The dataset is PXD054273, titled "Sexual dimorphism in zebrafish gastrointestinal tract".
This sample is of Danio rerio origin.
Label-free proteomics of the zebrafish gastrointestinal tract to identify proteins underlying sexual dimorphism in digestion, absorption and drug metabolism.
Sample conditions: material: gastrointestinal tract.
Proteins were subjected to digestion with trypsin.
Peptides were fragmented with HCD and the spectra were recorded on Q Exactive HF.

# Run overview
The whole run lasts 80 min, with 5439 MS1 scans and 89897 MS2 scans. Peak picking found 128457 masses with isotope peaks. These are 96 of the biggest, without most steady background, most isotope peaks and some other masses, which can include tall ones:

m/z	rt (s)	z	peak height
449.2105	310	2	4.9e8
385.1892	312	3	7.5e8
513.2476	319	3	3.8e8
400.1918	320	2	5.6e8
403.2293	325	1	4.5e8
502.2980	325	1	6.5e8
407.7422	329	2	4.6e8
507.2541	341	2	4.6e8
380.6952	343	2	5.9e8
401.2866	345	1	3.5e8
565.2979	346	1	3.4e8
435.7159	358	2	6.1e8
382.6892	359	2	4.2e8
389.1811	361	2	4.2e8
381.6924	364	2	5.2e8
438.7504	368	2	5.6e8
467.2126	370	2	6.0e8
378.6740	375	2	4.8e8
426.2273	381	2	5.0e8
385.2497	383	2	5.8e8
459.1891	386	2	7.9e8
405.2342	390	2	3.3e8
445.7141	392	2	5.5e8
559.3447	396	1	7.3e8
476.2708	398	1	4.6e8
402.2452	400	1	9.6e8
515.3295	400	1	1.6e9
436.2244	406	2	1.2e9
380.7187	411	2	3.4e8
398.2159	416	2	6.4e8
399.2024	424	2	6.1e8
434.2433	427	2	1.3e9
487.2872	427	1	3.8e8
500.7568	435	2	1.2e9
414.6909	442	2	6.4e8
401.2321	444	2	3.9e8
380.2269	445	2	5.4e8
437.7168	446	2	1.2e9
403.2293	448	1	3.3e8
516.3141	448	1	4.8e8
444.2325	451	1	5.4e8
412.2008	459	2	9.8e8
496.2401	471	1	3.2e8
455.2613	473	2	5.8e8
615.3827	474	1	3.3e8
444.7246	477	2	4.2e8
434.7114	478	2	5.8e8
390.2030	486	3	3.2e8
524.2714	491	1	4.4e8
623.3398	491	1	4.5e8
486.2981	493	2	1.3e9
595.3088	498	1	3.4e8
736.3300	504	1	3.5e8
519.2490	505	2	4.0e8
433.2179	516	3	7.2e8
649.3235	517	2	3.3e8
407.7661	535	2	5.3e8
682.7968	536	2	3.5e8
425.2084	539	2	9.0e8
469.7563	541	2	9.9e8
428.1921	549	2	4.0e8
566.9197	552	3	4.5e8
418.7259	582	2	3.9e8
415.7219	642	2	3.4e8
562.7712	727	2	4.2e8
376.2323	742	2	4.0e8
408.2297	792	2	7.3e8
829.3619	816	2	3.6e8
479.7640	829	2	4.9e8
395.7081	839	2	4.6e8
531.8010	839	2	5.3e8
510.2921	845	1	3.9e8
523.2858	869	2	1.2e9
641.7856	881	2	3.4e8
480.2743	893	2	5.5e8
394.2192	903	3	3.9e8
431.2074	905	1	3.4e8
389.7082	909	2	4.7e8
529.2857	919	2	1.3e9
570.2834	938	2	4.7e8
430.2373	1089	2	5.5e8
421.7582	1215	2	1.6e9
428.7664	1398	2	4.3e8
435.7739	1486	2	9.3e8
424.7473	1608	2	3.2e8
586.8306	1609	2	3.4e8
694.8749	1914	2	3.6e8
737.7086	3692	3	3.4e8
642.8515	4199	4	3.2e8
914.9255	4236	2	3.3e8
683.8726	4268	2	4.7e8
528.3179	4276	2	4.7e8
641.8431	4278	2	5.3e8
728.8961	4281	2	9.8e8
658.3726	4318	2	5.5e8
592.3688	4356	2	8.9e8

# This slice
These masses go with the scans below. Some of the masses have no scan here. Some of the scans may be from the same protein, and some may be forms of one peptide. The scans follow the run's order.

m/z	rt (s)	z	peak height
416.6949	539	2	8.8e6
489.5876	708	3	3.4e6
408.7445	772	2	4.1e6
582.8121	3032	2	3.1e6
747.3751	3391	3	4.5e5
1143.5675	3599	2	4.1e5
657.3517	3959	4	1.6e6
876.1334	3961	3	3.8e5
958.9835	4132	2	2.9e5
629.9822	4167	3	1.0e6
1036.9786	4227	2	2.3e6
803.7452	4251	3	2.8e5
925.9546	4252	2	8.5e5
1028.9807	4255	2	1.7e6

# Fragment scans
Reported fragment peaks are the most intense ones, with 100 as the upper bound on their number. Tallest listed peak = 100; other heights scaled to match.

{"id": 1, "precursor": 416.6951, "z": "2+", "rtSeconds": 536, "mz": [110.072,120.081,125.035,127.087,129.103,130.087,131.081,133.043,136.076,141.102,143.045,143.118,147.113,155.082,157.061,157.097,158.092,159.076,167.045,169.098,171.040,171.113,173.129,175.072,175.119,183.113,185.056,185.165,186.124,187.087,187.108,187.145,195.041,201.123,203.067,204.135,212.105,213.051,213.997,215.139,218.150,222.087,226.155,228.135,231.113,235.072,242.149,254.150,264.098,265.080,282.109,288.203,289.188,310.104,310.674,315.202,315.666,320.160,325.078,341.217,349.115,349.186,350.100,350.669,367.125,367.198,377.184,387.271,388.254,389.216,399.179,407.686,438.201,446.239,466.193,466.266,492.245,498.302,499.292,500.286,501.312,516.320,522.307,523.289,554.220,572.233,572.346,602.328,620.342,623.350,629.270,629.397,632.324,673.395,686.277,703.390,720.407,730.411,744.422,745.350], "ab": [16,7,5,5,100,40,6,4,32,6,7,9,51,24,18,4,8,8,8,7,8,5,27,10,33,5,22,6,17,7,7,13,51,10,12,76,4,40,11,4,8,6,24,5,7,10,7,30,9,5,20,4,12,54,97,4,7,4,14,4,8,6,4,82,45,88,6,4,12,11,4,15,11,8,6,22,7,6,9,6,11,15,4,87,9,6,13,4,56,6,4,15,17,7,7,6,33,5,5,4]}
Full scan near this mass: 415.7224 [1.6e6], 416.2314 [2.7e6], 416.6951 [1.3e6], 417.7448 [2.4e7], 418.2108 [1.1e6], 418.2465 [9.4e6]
Top hit: DN[Ammonia-loss]PGVYGK [likely, 75%]
Source protein: a variant or close relative of trypsin (prss59.1, F1R894), if the peptide is right
Fragment ions: 127.087: int PG-CO, 129.103: y(1)-H2O, 130.087: y(1)-NH3, 136.076: imm(Y), 147.113: y(1), 155.082: int PG, 157.097: int GV, 185.056: a(2), 186.124: y(2)-H2O, 187.108: y(2)-NH3, 195.041: b(2)-H2O, 204.135: y(2), 213.051: b(2), 254.150: int PGV, 282.109: a(3), 310.104: b(3), 310.674: y(6)++, 320.160: int GVY, 349.115: b(4)-H2O, 349.186: y(3)-H2O, 350.100: b(4)-NH3, 350.669: y(7)-NH3++, 367.125: b(4), 367.198: y(3), 377.184: int GVYG, 407.686: prec-H2O++, 438.201: a(5), 466.193: b(5), 466.266: y(4), 523.289: y(5), 620.342: y(6), 686.277: b(7)

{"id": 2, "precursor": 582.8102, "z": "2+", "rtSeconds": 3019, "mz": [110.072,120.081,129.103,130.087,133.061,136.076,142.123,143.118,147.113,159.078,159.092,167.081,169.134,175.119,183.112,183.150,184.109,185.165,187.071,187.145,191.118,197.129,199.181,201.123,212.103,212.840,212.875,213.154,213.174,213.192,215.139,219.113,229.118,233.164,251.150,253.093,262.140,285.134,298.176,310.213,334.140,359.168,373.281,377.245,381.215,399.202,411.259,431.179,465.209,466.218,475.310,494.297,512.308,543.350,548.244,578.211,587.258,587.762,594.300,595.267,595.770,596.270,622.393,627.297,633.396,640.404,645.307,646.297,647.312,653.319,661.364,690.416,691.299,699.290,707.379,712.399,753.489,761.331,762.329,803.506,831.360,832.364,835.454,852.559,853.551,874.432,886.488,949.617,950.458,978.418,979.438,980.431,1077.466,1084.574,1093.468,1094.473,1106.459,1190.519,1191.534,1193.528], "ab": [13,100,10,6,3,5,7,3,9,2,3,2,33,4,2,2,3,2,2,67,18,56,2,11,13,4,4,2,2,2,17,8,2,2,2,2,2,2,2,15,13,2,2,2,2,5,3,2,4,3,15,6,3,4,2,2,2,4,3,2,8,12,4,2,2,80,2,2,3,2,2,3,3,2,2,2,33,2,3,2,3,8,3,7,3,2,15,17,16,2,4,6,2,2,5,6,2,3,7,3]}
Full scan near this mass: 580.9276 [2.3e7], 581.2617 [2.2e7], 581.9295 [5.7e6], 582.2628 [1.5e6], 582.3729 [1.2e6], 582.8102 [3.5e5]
Top hit: TIDSDIM[Oxidation]LIK [near certain, 98%]
Source protein: a variant or close relative of trypsin (prss59.1, F1R894)
Fragment ions: 129.103: y(1)-H2O, 130.087: y(1)-NH3, 147.113: y(1), 187.145: a(2), 197.129: b(2)-H2O, 215.139: b(2), 373.281: y(3), 431.179: int IDSD, 627.297: b(6)-H2O, 633.396: y(5), 645.307: b(6), 835.454: y(7), 886.488: y(8)-CH4SO

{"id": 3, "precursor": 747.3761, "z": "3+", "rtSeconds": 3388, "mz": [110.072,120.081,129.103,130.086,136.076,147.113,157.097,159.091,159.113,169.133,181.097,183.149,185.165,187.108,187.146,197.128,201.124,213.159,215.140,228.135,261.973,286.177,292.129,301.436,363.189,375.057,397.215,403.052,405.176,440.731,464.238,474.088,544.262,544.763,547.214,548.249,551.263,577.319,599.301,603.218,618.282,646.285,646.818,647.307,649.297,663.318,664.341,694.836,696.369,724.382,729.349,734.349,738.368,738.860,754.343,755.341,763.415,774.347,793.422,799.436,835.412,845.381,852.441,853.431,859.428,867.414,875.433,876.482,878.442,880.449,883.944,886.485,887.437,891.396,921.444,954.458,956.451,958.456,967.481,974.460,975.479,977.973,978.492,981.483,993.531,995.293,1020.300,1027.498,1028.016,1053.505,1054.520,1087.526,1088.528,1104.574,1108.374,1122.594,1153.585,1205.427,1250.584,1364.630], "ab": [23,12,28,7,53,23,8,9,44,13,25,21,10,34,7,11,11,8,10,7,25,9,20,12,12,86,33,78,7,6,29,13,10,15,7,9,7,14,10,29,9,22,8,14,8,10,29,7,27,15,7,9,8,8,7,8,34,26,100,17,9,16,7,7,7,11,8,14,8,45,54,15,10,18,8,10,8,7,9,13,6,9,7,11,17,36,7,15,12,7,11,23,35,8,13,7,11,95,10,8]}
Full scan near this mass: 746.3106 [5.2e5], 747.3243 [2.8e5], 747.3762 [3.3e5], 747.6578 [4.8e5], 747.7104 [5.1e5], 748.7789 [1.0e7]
Top hit: LGEHNIVINEGT[Dehydrated]EQFITSEK [toss-up, 45%]; LGEHNIVINE[Dehydrated]GTEQFITSEK [toss-up, 40%]
Too few site-determining ions to place the modification firmly.
Source protein: trypsin (prss59.1, F1R894)
Fragment ions (best match): 110.072: imm(H), 120.081: imm(F), 129.103: y(1)-H2O, 130.086: y(1)-NH3, 147.113: y(1), 363.189: y(3), 464.238: y(4), 551.263: b(5), 577.319: y(5), 647.307: b(6)-NH3, 664.341: b(6), 694.836: b(13)++, 724.382: y(6), 763.415: b(7), 835.412: y(7)-NH3, 852.441: y(7), 876.482: b(8), 880.449: b(16)-NH3++, 974.460: b(18)-NH3++, 981.483: y(8), 1250.584: y(11), 1364.630: y(12)

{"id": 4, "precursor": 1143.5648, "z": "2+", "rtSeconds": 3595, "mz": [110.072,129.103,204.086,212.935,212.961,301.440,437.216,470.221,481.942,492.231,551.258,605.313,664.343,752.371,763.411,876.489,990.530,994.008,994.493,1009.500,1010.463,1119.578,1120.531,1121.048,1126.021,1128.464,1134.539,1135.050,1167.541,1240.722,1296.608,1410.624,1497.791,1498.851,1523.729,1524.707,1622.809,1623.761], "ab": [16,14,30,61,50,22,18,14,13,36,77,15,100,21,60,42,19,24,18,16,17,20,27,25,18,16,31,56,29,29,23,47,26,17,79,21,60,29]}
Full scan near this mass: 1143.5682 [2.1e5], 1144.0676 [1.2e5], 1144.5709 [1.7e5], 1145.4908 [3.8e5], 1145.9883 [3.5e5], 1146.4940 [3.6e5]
Top hit: LGEHNIVINEGTEQFITS[Formyl]EK [likely, 70%]; LGEHNIVINEGTEQFIT[Formyl]SEK [long shot, 20%]
Too few site-determining ions to place the modification firmly.
Source protein: trypsin (prss59.1, F1R894)
Fragment ions (best match): 110.072: imm(H), 129.103: y(1)-H2O, 437.216: b(4), 492.231: y(4), 551.258: b(5), 605.313: y(5), 664.343: b(6), 752.371: y(6), 763.411: b(7), 876.489: b(8), 990.530: b(9), 994.008: y(17)++, 1009.500: y(8), 1119.578: b(10), 1134.539: prec-H2O++, 1135.050: prec-NH3++, 1167.541: y(10), 1296.608: y(11), 1410.624: y(12), 1523.729: y(13), 1622.809: y(14)

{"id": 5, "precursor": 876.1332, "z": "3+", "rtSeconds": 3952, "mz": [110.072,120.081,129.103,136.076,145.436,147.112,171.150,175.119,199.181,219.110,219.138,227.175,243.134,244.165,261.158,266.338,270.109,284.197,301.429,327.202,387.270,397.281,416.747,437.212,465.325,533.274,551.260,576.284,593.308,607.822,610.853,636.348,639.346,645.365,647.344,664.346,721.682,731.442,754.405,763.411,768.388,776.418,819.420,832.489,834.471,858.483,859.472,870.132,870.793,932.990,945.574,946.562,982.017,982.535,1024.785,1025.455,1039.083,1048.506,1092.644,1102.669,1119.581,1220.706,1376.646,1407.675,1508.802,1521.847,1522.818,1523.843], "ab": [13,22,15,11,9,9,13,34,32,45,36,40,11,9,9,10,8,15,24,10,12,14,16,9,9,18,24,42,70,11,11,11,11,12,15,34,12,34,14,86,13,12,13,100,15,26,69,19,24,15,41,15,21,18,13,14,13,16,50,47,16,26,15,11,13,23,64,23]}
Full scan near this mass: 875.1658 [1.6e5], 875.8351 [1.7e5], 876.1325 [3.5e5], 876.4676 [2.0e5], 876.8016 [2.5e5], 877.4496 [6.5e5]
Top hit: LGEHNIVINEGTEQFITSEKVIR [near certain, 99%]
Source protein: trypsin (prss59.1, F1R894)
Fragment ions: 110.072: imm(H), 120.081: imm(F), 175.119: y(1), 219.110: b(4)++, 261.158: int FI, 327.202: int NIV, 387.270: y(3), 416.747: y(7)++, 437.212: b(4), 551.260: b(5), 610.853: y(10)++, 636.348: a(6), 664.346: b(6), 731.442: y(6), 754.405: y(13)++, 763.411: b(7), 776.418: y(20)+++, 832.489: y(7), 858.483: b(8)-H2O, 859.472: b(8)-NH3, 870.132: prec-H2O+++, 945.574: y(8), 982.017: y(17)++, 1092.644: y(9), 1119.581: b(10), 1220.706: y(10)

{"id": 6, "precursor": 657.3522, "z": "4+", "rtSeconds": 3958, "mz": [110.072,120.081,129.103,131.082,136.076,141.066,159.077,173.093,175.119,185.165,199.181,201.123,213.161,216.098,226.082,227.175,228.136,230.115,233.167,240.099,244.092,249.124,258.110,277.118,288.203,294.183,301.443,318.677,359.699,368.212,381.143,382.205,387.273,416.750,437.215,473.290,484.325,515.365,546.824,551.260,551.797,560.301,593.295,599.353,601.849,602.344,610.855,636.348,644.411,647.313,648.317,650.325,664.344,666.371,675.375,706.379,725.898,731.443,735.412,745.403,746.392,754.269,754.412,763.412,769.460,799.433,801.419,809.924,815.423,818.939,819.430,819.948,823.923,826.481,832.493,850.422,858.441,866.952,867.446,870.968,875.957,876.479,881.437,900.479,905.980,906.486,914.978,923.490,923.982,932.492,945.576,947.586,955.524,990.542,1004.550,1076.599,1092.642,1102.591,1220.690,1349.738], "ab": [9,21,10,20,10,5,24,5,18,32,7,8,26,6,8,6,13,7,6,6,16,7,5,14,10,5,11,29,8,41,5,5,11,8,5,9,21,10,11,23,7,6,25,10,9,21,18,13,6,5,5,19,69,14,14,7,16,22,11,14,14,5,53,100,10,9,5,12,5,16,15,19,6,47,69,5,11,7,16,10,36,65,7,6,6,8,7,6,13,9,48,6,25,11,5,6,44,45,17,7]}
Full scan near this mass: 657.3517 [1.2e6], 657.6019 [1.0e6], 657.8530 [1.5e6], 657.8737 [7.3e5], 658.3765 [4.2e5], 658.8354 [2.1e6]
The same neutral mass as scan 5, at another charge and at about the same time. Shared peaks include that scan's y(6), y(7), y(7)++, y(8), y(9), y(10), y(10)++ and y(13)++.
Top hit: LGEHNIVINEGTEQFITSEKVIR [near certain, 99%]
Source protein: trypsin (prss59.1, F1R894)
Fragment ions: 110.072: imm(H), 120.081: imm(F), 131.082: int GT-CO, 141.066: int GT-H2O, 159.077: int GT, 175.119: y(1), 216.098: int NE-CO, 226.082: int NE-H2O, 228.136: int NI, 230.115: int EQ-CO, 240.099: int EQ-H2O, 244.092: int NE, 258.110: int EQ, 288.203: y(2), 382.205: b(7)++, 387.273: y(3), 416.750: y(7)++, 437.215: b(4), 473.290: y(8)++, 515.365: y(4), 546.824: y(9)++, 551.260: b(5), 560.301: b(10)++, 601.849: y(10)-H2O++, 602.344: y(10)-NH3++, 610.855: y(10)++, 636.348: a(6), 644.411: y(5), 647.313: b(6)-NH3, 664.344: b(6), 666.371: y(11)-H2O++, 675.375: y(11)++, 725.898: y(12)++, 731.443: y(6), 735.412: a(7), 745.403: b(7)-H2O, 746.392: b(7)-NH3, 754.412: y(13)++, 763.412: b(7), 809.924: y(14)-H2O++, 818.939: y(14)++, 819.430: y(21)+++, 832.493: y(7), 866.952: y(15)-H2O++, 867.446: y(15)-NH3++, 875.957: y(15)++, 923.490: y(16)-H2O++, 923.982: y(16)-NH3++, 932.492: y(16)++, 945.576: y(8), 990.542: b(9), 1092.642: y(9), 1220.690: y(10), 1349.738: y(11)
Further peaks fit a co-eluting peptide: VIFEGGIDPVLR (2+, m/z 657.87): 213.161: b(2), 484.325: y(4), 599.353: y(5), 769.460: y(7), 826.481: y(8), 955.524: y(9), 1102.591: y(10)

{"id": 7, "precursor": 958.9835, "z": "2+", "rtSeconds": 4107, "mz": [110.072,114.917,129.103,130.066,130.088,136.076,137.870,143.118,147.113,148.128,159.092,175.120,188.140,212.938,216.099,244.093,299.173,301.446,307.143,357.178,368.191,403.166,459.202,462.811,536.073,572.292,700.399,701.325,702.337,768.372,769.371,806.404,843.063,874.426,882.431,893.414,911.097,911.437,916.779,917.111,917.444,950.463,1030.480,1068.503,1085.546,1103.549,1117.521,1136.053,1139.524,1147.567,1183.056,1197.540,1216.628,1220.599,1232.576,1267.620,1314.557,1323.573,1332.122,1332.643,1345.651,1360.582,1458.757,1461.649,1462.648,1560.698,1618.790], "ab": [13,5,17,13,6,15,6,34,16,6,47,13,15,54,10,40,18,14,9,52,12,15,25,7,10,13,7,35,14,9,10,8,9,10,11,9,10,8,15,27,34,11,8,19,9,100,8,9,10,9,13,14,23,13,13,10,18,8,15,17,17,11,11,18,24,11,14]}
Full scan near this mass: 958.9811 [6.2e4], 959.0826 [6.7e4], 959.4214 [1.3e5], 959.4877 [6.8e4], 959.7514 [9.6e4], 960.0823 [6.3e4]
Top hit: [Carbamidomethyl]-LQC[Carbamidomethyl]LEIPILSDRDC[Carbamidomethyl]K [likely, 75%]
Source protein: a variant or close relative of trypsin (prss59.1, F1R894), if the peptide is right
Fragment ions: 129.103: y(1)-H2O, 130.088: y(1)-NH3, 143.118: a(1), 147.113: y(1), 299.173: b(2), 307.143: y(2), 403.166: int C[Carbamidomethyl]LE, 459.202: b(3), 572.292: b(4), 701.325: b(5), 893.414: y(7), 950.463: prec-NH3++, 1085.546: y(9)-H2O, 1103.549: y(9), 1216.628: y(10), 1458.757: y(12), 1618.790: y(13)

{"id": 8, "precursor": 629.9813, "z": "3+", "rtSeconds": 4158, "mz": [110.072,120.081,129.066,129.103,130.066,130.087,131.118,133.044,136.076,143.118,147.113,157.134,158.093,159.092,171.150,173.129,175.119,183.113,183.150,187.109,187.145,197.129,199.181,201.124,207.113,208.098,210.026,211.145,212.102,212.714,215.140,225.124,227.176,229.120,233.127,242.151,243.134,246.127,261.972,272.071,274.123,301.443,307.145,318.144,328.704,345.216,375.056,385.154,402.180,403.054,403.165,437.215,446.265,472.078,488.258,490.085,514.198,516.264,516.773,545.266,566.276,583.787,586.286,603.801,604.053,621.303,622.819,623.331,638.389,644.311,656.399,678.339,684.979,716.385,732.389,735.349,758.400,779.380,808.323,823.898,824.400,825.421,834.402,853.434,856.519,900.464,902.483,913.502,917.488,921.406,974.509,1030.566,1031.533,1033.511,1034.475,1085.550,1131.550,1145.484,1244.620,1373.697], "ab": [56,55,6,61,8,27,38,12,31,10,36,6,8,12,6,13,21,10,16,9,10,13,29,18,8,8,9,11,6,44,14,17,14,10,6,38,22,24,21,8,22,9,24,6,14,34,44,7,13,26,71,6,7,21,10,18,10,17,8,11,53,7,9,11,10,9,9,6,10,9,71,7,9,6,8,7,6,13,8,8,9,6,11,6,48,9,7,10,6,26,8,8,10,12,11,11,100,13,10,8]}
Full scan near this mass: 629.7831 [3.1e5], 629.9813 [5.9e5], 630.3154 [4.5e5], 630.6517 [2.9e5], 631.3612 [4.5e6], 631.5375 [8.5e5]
Top hit: LQC[Carbamidomethyl]LEIPILS[Formyl]DRDC[Carbamidomethyl]K [very likely, 85%]
Source protein: a variant or close relative of trypsin (prss59.1, F1R894)
Fragment ions: 129.103: y(1)-H2O, 130.087: y(1)-NH3, 133.044: imm(C(cam)), 147.113: y(1), 225.124: b(2)-NH3, 242.151: b(2), 307.145: y(2), 385.154: b(3)-NH3, 402.180: b(3), 403.165: int C[Carbamidomethyl]LE, 566.276: y(9)++, 622.819: y(10)++, 644.311: b(5), 678.339: y(11)-H2O++, 808.323: y(6), 823.898: y(13)++, 824.400: y(13)++ isotope, 921.406: y(7), 1034.475: y(8), 1131.550: y(9), 1244.620: y(10), 1373.697: y(11)

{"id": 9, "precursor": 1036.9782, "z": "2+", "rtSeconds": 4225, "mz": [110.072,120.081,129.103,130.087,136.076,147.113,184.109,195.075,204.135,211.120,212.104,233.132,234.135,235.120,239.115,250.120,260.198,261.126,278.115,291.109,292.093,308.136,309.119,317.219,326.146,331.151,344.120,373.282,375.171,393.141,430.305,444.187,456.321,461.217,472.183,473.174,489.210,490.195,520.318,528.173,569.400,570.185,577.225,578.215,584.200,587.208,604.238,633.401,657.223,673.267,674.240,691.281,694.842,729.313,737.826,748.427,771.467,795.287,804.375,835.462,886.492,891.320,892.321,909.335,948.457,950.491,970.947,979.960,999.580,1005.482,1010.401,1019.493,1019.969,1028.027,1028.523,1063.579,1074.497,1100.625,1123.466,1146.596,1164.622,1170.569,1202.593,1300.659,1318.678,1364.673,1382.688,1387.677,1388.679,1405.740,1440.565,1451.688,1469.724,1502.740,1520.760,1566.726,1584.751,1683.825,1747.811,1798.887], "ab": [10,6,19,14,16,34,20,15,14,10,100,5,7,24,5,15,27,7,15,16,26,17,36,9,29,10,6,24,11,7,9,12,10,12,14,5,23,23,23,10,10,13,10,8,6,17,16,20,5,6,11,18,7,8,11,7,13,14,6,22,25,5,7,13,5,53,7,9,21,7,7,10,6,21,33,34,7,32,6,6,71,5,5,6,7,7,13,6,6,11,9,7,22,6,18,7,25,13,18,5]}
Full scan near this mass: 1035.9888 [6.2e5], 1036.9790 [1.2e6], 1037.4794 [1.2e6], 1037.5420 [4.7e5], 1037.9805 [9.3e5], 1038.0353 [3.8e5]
Compared with scan 2, the neutral mass is about 908.34 Da heavier. Shared peaks include that scan's y(1), y(3), y(5) and y(7). Moved by the same mass: scan 2's b(2) to 1123.466 (b(9) here).
Top hit: NPNYDSW[Dioxidation]TIDSDIM[Oxidation]LIK [very likely, 90%]
Source protein: a variant or close relative of trypsin (prss59.1, F1R894)
Fragment ions: 129.103: y(1)-H2O, 130.087: y(1)-NH3, 136.076: imm(Y), 147.113: y(1), 184.109: a(2), 195.075: b(2)-NH3, 212.104: b(2), 233.132: int IM[Oxidation]-CO, 250.120: int NY-CO, 260.198: y(2), 261.126: int IM[Oxidation], 278.115: int NY, 308.136: b(3)-H2O, 309.119: b(3)-NH3, 326.146: b(3), 373.282: y(3), 393.141: int NYD, 456.321: y(4)-CH4SO, 461.217: a(4), 472.183: b(4)-NH3, 489.210: b(4), 490.195: int PNYD, 520.318: y(4), 569.400: y(5)-CH4SO, 577.225: int PNYDS, 584.200: int YDSW[Dioxidation], 587.208: b(5)-NH3, 604.238: b(5), 633.401: y(5), 674.240: b(6)-NH3, 748.427: y(6), 771.467: y(7)-CH4SO, 835.462: y(7), 886.492: y(8)-CH4SO, 892.321: b(7)-NH3, 909.335: b(7), 950.491: y(8), 970.947: y(16)-H2O++, 979.960: y(16)++, 999.580: y(9)-CH4SO, 1063.579: y(9), 1100.625: y(10)-CH4SO, 1123.466: b(9), 1164.622: y(10), 1364.673: y(11)-H2O, 1382.688: y(11), 1440.565: b(12), 1469.724: y(12), 1520.760: y(13)-CH4SO, 1566.726: y(13)-H2O, 1584.751: y(13), 1683.825: y(14)-CH4SO, 1747.811: y(14)

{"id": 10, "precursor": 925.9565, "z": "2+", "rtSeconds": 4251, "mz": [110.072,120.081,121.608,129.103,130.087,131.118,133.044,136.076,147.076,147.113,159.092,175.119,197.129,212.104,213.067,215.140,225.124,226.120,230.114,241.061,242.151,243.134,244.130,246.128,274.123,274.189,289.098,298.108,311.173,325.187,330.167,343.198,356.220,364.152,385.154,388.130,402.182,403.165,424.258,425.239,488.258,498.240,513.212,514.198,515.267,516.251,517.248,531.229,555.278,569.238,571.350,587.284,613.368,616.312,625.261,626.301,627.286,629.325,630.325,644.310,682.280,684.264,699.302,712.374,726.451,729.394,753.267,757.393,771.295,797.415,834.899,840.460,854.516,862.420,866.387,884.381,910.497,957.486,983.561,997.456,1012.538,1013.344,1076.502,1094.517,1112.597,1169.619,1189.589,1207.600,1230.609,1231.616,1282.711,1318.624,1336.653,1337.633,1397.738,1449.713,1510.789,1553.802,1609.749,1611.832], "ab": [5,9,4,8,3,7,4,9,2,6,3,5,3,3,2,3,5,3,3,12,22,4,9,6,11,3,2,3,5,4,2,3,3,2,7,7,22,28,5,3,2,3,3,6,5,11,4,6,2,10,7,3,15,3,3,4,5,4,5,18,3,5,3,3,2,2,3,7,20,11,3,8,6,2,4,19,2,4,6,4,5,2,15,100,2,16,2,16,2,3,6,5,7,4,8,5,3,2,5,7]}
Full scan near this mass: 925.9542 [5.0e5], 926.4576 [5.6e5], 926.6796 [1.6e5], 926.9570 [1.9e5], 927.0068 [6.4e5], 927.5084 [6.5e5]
Relative to scan 8, this peptide measures about 37.02 Da lighter. Shared peaks include that scan's b(2), b(3), b(5) and y(1). Moved by the same mass: that scan's y(6) to 771.295, y(7) to 884.381, y(8) to 997.456, y(9) to 1094.517, y(10) to 1207.600.
Top hit: LQC[Carbamidomethyl]LEIPILSDRDC[Trioxidation]K [very likely, 90%]
Source protein: a variant or close relative of trypsin (prss59.1, F1R894)
Fragment ions: 129.103: y(1)-H2O, 130.087: y(1)-NH3, 133.044: imm(C(cam)), 147.113: y(1), 215.140: int LE-CO, 225.124: b(2)-NH3, 242.151: b(2), 243.134: int LE, 246.128: int C[Carbamidomethyl]L-CO, 274.123: int C[Carbamidomethyl]L, 289.098: int QC[Carbamidomethyl], 298.108: y(2), 356.220: int LEI, 385.154: b(3)-NH3, 402.182: b(3), 403.165: int C[Carbamidomethyl]LE, 498.240: b(4)-NH3, 515.267: b(4), 516.251: int C[Carbamidomethyl]LEI, 531.229: int QC[Carbamidomethyl]LE, 569.238: y(4), 616.312: a(5), 626.301: b(5)-H2O, 627.286: b(5)-NH3, 644.310: b(5), 684.264: y(5), 729.394: a(6), 757.393: b(6), 771.295: y(6), 884.381: y(7), 997.456: y(8), 1076.502: y(9)-H2O, 1094.517: y(9), 1189.589: y(10)-H2O, 1207.600: y(10), 1318.624: y(11)-H2O, 1336.653: y(11), 1553.802: b(13), 1609.749: y(13)

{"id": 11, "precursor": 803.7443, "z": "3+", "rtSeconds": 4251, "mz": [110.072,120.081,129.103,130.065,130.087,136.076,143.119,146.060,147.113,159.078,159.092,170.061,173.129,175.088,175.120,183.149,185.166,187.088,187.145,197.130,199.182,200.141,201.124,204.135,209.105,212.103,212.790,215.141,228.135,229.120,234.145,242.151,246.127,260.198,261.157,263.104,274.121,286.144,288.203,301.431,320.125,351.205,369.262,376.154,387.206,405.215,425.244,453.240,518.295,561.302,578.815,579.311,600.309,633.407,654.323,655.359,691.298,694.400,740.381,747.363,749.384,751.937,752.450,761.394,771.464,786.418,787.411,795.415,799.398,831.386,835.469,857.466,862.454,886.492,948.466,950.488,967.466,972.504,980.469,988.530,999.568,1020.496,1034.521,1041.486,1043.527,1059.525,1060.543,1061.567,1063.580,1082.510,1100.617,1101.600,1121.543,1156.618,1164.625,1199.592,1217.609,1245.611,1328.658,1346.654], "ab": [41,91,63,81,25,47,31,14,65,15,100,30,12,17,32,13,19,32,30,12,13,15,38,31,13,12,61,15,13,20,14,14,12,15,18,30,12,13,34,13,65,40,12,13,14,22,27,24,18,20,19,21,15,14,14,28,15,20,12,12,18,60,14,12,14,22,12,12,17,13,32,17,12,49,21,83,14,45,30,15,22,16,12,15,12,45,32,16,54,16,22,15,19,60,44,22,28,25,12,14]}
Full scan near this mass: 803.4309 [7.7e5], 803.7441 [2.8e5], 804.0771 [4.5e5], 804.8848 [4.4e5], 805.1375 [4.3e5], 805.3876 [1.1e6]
Against scan 2, the neutral mass is about 1244.61 Da heavier. Shared peaks include scan 2's y(1), y(5) and y(7).
Top hit: VIRNPNYDSWTIDSDIM[Oxidation]LIK [near certain, 99%]
Source protein: a variant or close relative of trypsin (prss59.1, F1R894)
Fragment ions: 129.103: y(1)-H2O, 130.087: y(1)-NH3, 136.076: imm(Y), 147.113: y(1), 159.092: imm(W), 185.166: a(2), 187.145: y(3)++, 242.151: b(4)++, 260.198: y(2), 369.262: b(3), 376.154: int DIM[Oxidation], 633.407: y(5), 694.400: b(6), 771.464: y(7)-CH4SO, 835.469: y(7), 857.466: b(7), 886.492: y(8)-CH4SO, 950.488: y(8), 972.504: b(8), 1059.525: b(9), 1063.580: y(9), 1100.617: y(10)-CH4SO, 1164.625: y(10), 1217.609: a(10), 1245.611: b(10), 1328.658: b(11)-H2O, 1346.654: b(11)

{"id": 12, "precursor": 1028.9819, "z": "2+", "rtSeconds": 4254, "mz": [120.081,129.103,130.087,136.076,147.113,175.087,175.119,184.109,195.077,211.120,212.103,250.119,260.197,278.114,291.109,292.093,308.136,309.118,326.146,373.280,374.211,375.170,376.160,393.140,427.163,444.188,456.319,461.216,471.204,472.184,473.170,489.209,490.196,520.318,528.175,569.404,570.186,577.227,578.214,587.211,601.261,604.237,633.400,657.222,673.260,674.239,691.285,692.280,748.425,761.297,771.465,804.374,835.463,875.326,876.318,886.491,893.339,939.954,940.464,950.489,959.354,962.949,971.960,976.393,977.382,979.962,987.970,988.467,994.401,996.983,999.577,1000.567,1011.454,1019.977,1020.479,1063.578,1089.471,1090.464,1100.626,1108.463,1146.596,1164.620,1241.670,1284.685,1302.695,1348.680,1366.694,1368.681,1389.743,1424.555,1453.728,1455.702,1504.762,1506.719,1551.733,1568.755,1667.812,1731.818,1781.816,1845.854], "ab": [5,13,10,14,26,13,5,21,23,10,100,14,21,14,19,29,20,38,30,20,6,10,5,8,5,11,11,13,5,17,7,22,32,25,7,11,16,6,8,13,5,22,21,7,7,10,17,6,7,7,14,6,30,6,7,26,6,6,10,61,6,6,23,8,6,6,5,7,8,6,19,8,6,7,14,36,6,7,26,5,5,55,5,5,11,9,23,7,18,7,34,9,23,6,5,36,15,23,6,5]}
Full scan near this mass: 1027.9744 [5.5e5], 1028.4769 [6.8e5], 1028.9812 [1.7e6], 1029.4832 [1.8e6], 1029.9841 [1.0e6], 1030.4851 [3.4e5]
Compared with scan 9, this peptide measures about 15.99 Da lighter. The peaks in common include scan 9's y(3), y(4), y(5), y(6), y(7), y(8), y(9) and y(10). Shifted by that mass: scan 9's b(7) to 893.339, b(12) to 1424.555, y(11) to 1366.694, y(12) to 1453.728, y(13) to 1568.755.
Top hit: NPNYDSW[Oxidation]TIDSDIM[Oxidation]LIK [very likely, 90%]
Source protein: a variant or close relative of trypsin (prss59.1, F1R894)
Fragment ions: 129.103: y(1)-H2O, 130.087: y(1)-NH3, 136.076: imm(Y), 147.113: y(1), 184.109: a(2), 195.077: b(2)-NH3, 212.103: b(2), 250.119: int NY-CO, 260.197: y(2), 278.114: int NY, 308.136: b(3)-H2O, 309.118: b(3)-NH3, 326.146: b(3), 373.280: y(3), 374.211: int IM[Oxidation]L, 393.140: int NYD, 456.319: y(4)-CH4SO, 461.216: a(4), 471.204: b(4)-H2O, 472.184: b(4)-NH3, 489.209: b(4), 490.196: int PNYD, 520.318: y(4), 569.404: y(5)-CH4SO, 577.227: int PNYDS, 587.211: b(5)-NH3, 604.237: b(5), 633.400: y(5), 673.260: b(6)-H2O, 674.239: b(6)-NH3, 748.425: y(6), 771.465: y(7)-CH4SO, 835.463: y(7), 875.326: b(7)-H2O, 876.318: b(7)-NH3, 886.491: y(8)-CH4SO, 893.339: b(7), 950.489: y(8), 962.949: y(16)-H2O++, 971.960: y(16)++, 994.401: b(8), 996.983: prec-CH4SO++, 999.577: y(9)-CH4SO, 1019.977: prec-H2O++, 1020.479: prec-NH3++, 1063.578: y(9), 1089.471: b(9)-H2O, 1100.626: y(10)-CH4SO, 1164.620: y(10), 1302.695: y(11)-CH4SO, 1348.680: y(11)-H2O, 1366.694: y(11), 1424.555: b(12), 1453.728: y(12), 1504.762: y(13)-CH4SO, 1551.733: y(13)-NH3, 1568.755: y(13), 1667.812: y(14)-CH4SO, 1731.818: y(14), 1845.854: y(15)

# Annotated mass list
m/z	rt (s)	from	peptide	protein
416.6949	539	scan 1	DN[Ammonia-loss]PGVYGK (uncertain)	a variant or close relative of prss59.1, if the peptide is right
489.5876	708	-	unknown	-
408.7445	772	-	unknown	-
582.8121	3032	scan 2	TIDSDIM[Oxidation]LIK	a variant or close relative of prss59.1
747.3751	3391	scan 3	LGEHNIVINEGT[Dehydrated]EQFITSEK (site uncertain)	prss59.1
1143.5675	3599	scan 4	LGEHNIVINEGTEQFITS[Formyl]EK (site uncertain)	prss59.1
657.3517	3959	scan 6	LGEHNIVINEGTEQFITSEKVIR	prss59.1
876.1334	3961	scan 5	LGEHNIVINEGTEQFITSEKVIR	prss59.1
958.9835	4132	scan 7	[Carbamidomethyl]-LQC[Carbamidomethyl]LEIPILSDRDC[Carbamidomethyl]K (uncertain)	a variant or close relative of prss59.1, if the peptide is right
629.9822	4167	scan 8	LQC[Carbamidomethyl]LEIPILS[Formyl]DRDC[Carbamidomethyl]K	a variant or close relative of prss59.1
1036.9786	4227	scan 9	NPNYDSW[Dioxidation]TIDSDIM[Oxidation]LIK	a variant or close relative of prss59.1
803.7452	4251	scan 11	VIRNPNYDSWTIDSDIM[Oxidation]LIK	a variant or close relative of prss59.1
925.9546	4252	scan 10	LQC[Carbamidomethyl]LEIPILSDRDC[Trioxidation]K	a variant or close relative of prss59.1
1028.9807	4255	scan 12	NPNYDSW[Oxidation]TIDSDIM[Oxidation]LIK	a variant or close relative of prss59.1

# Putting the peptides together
- Scans 2, 3, 4, 5, 6, 8, 9, 10, 11 and 12: 6 peptides of trypsin (prss59.1, F1R894) or of its close relatives. Scans 1 and 7 may belong here too.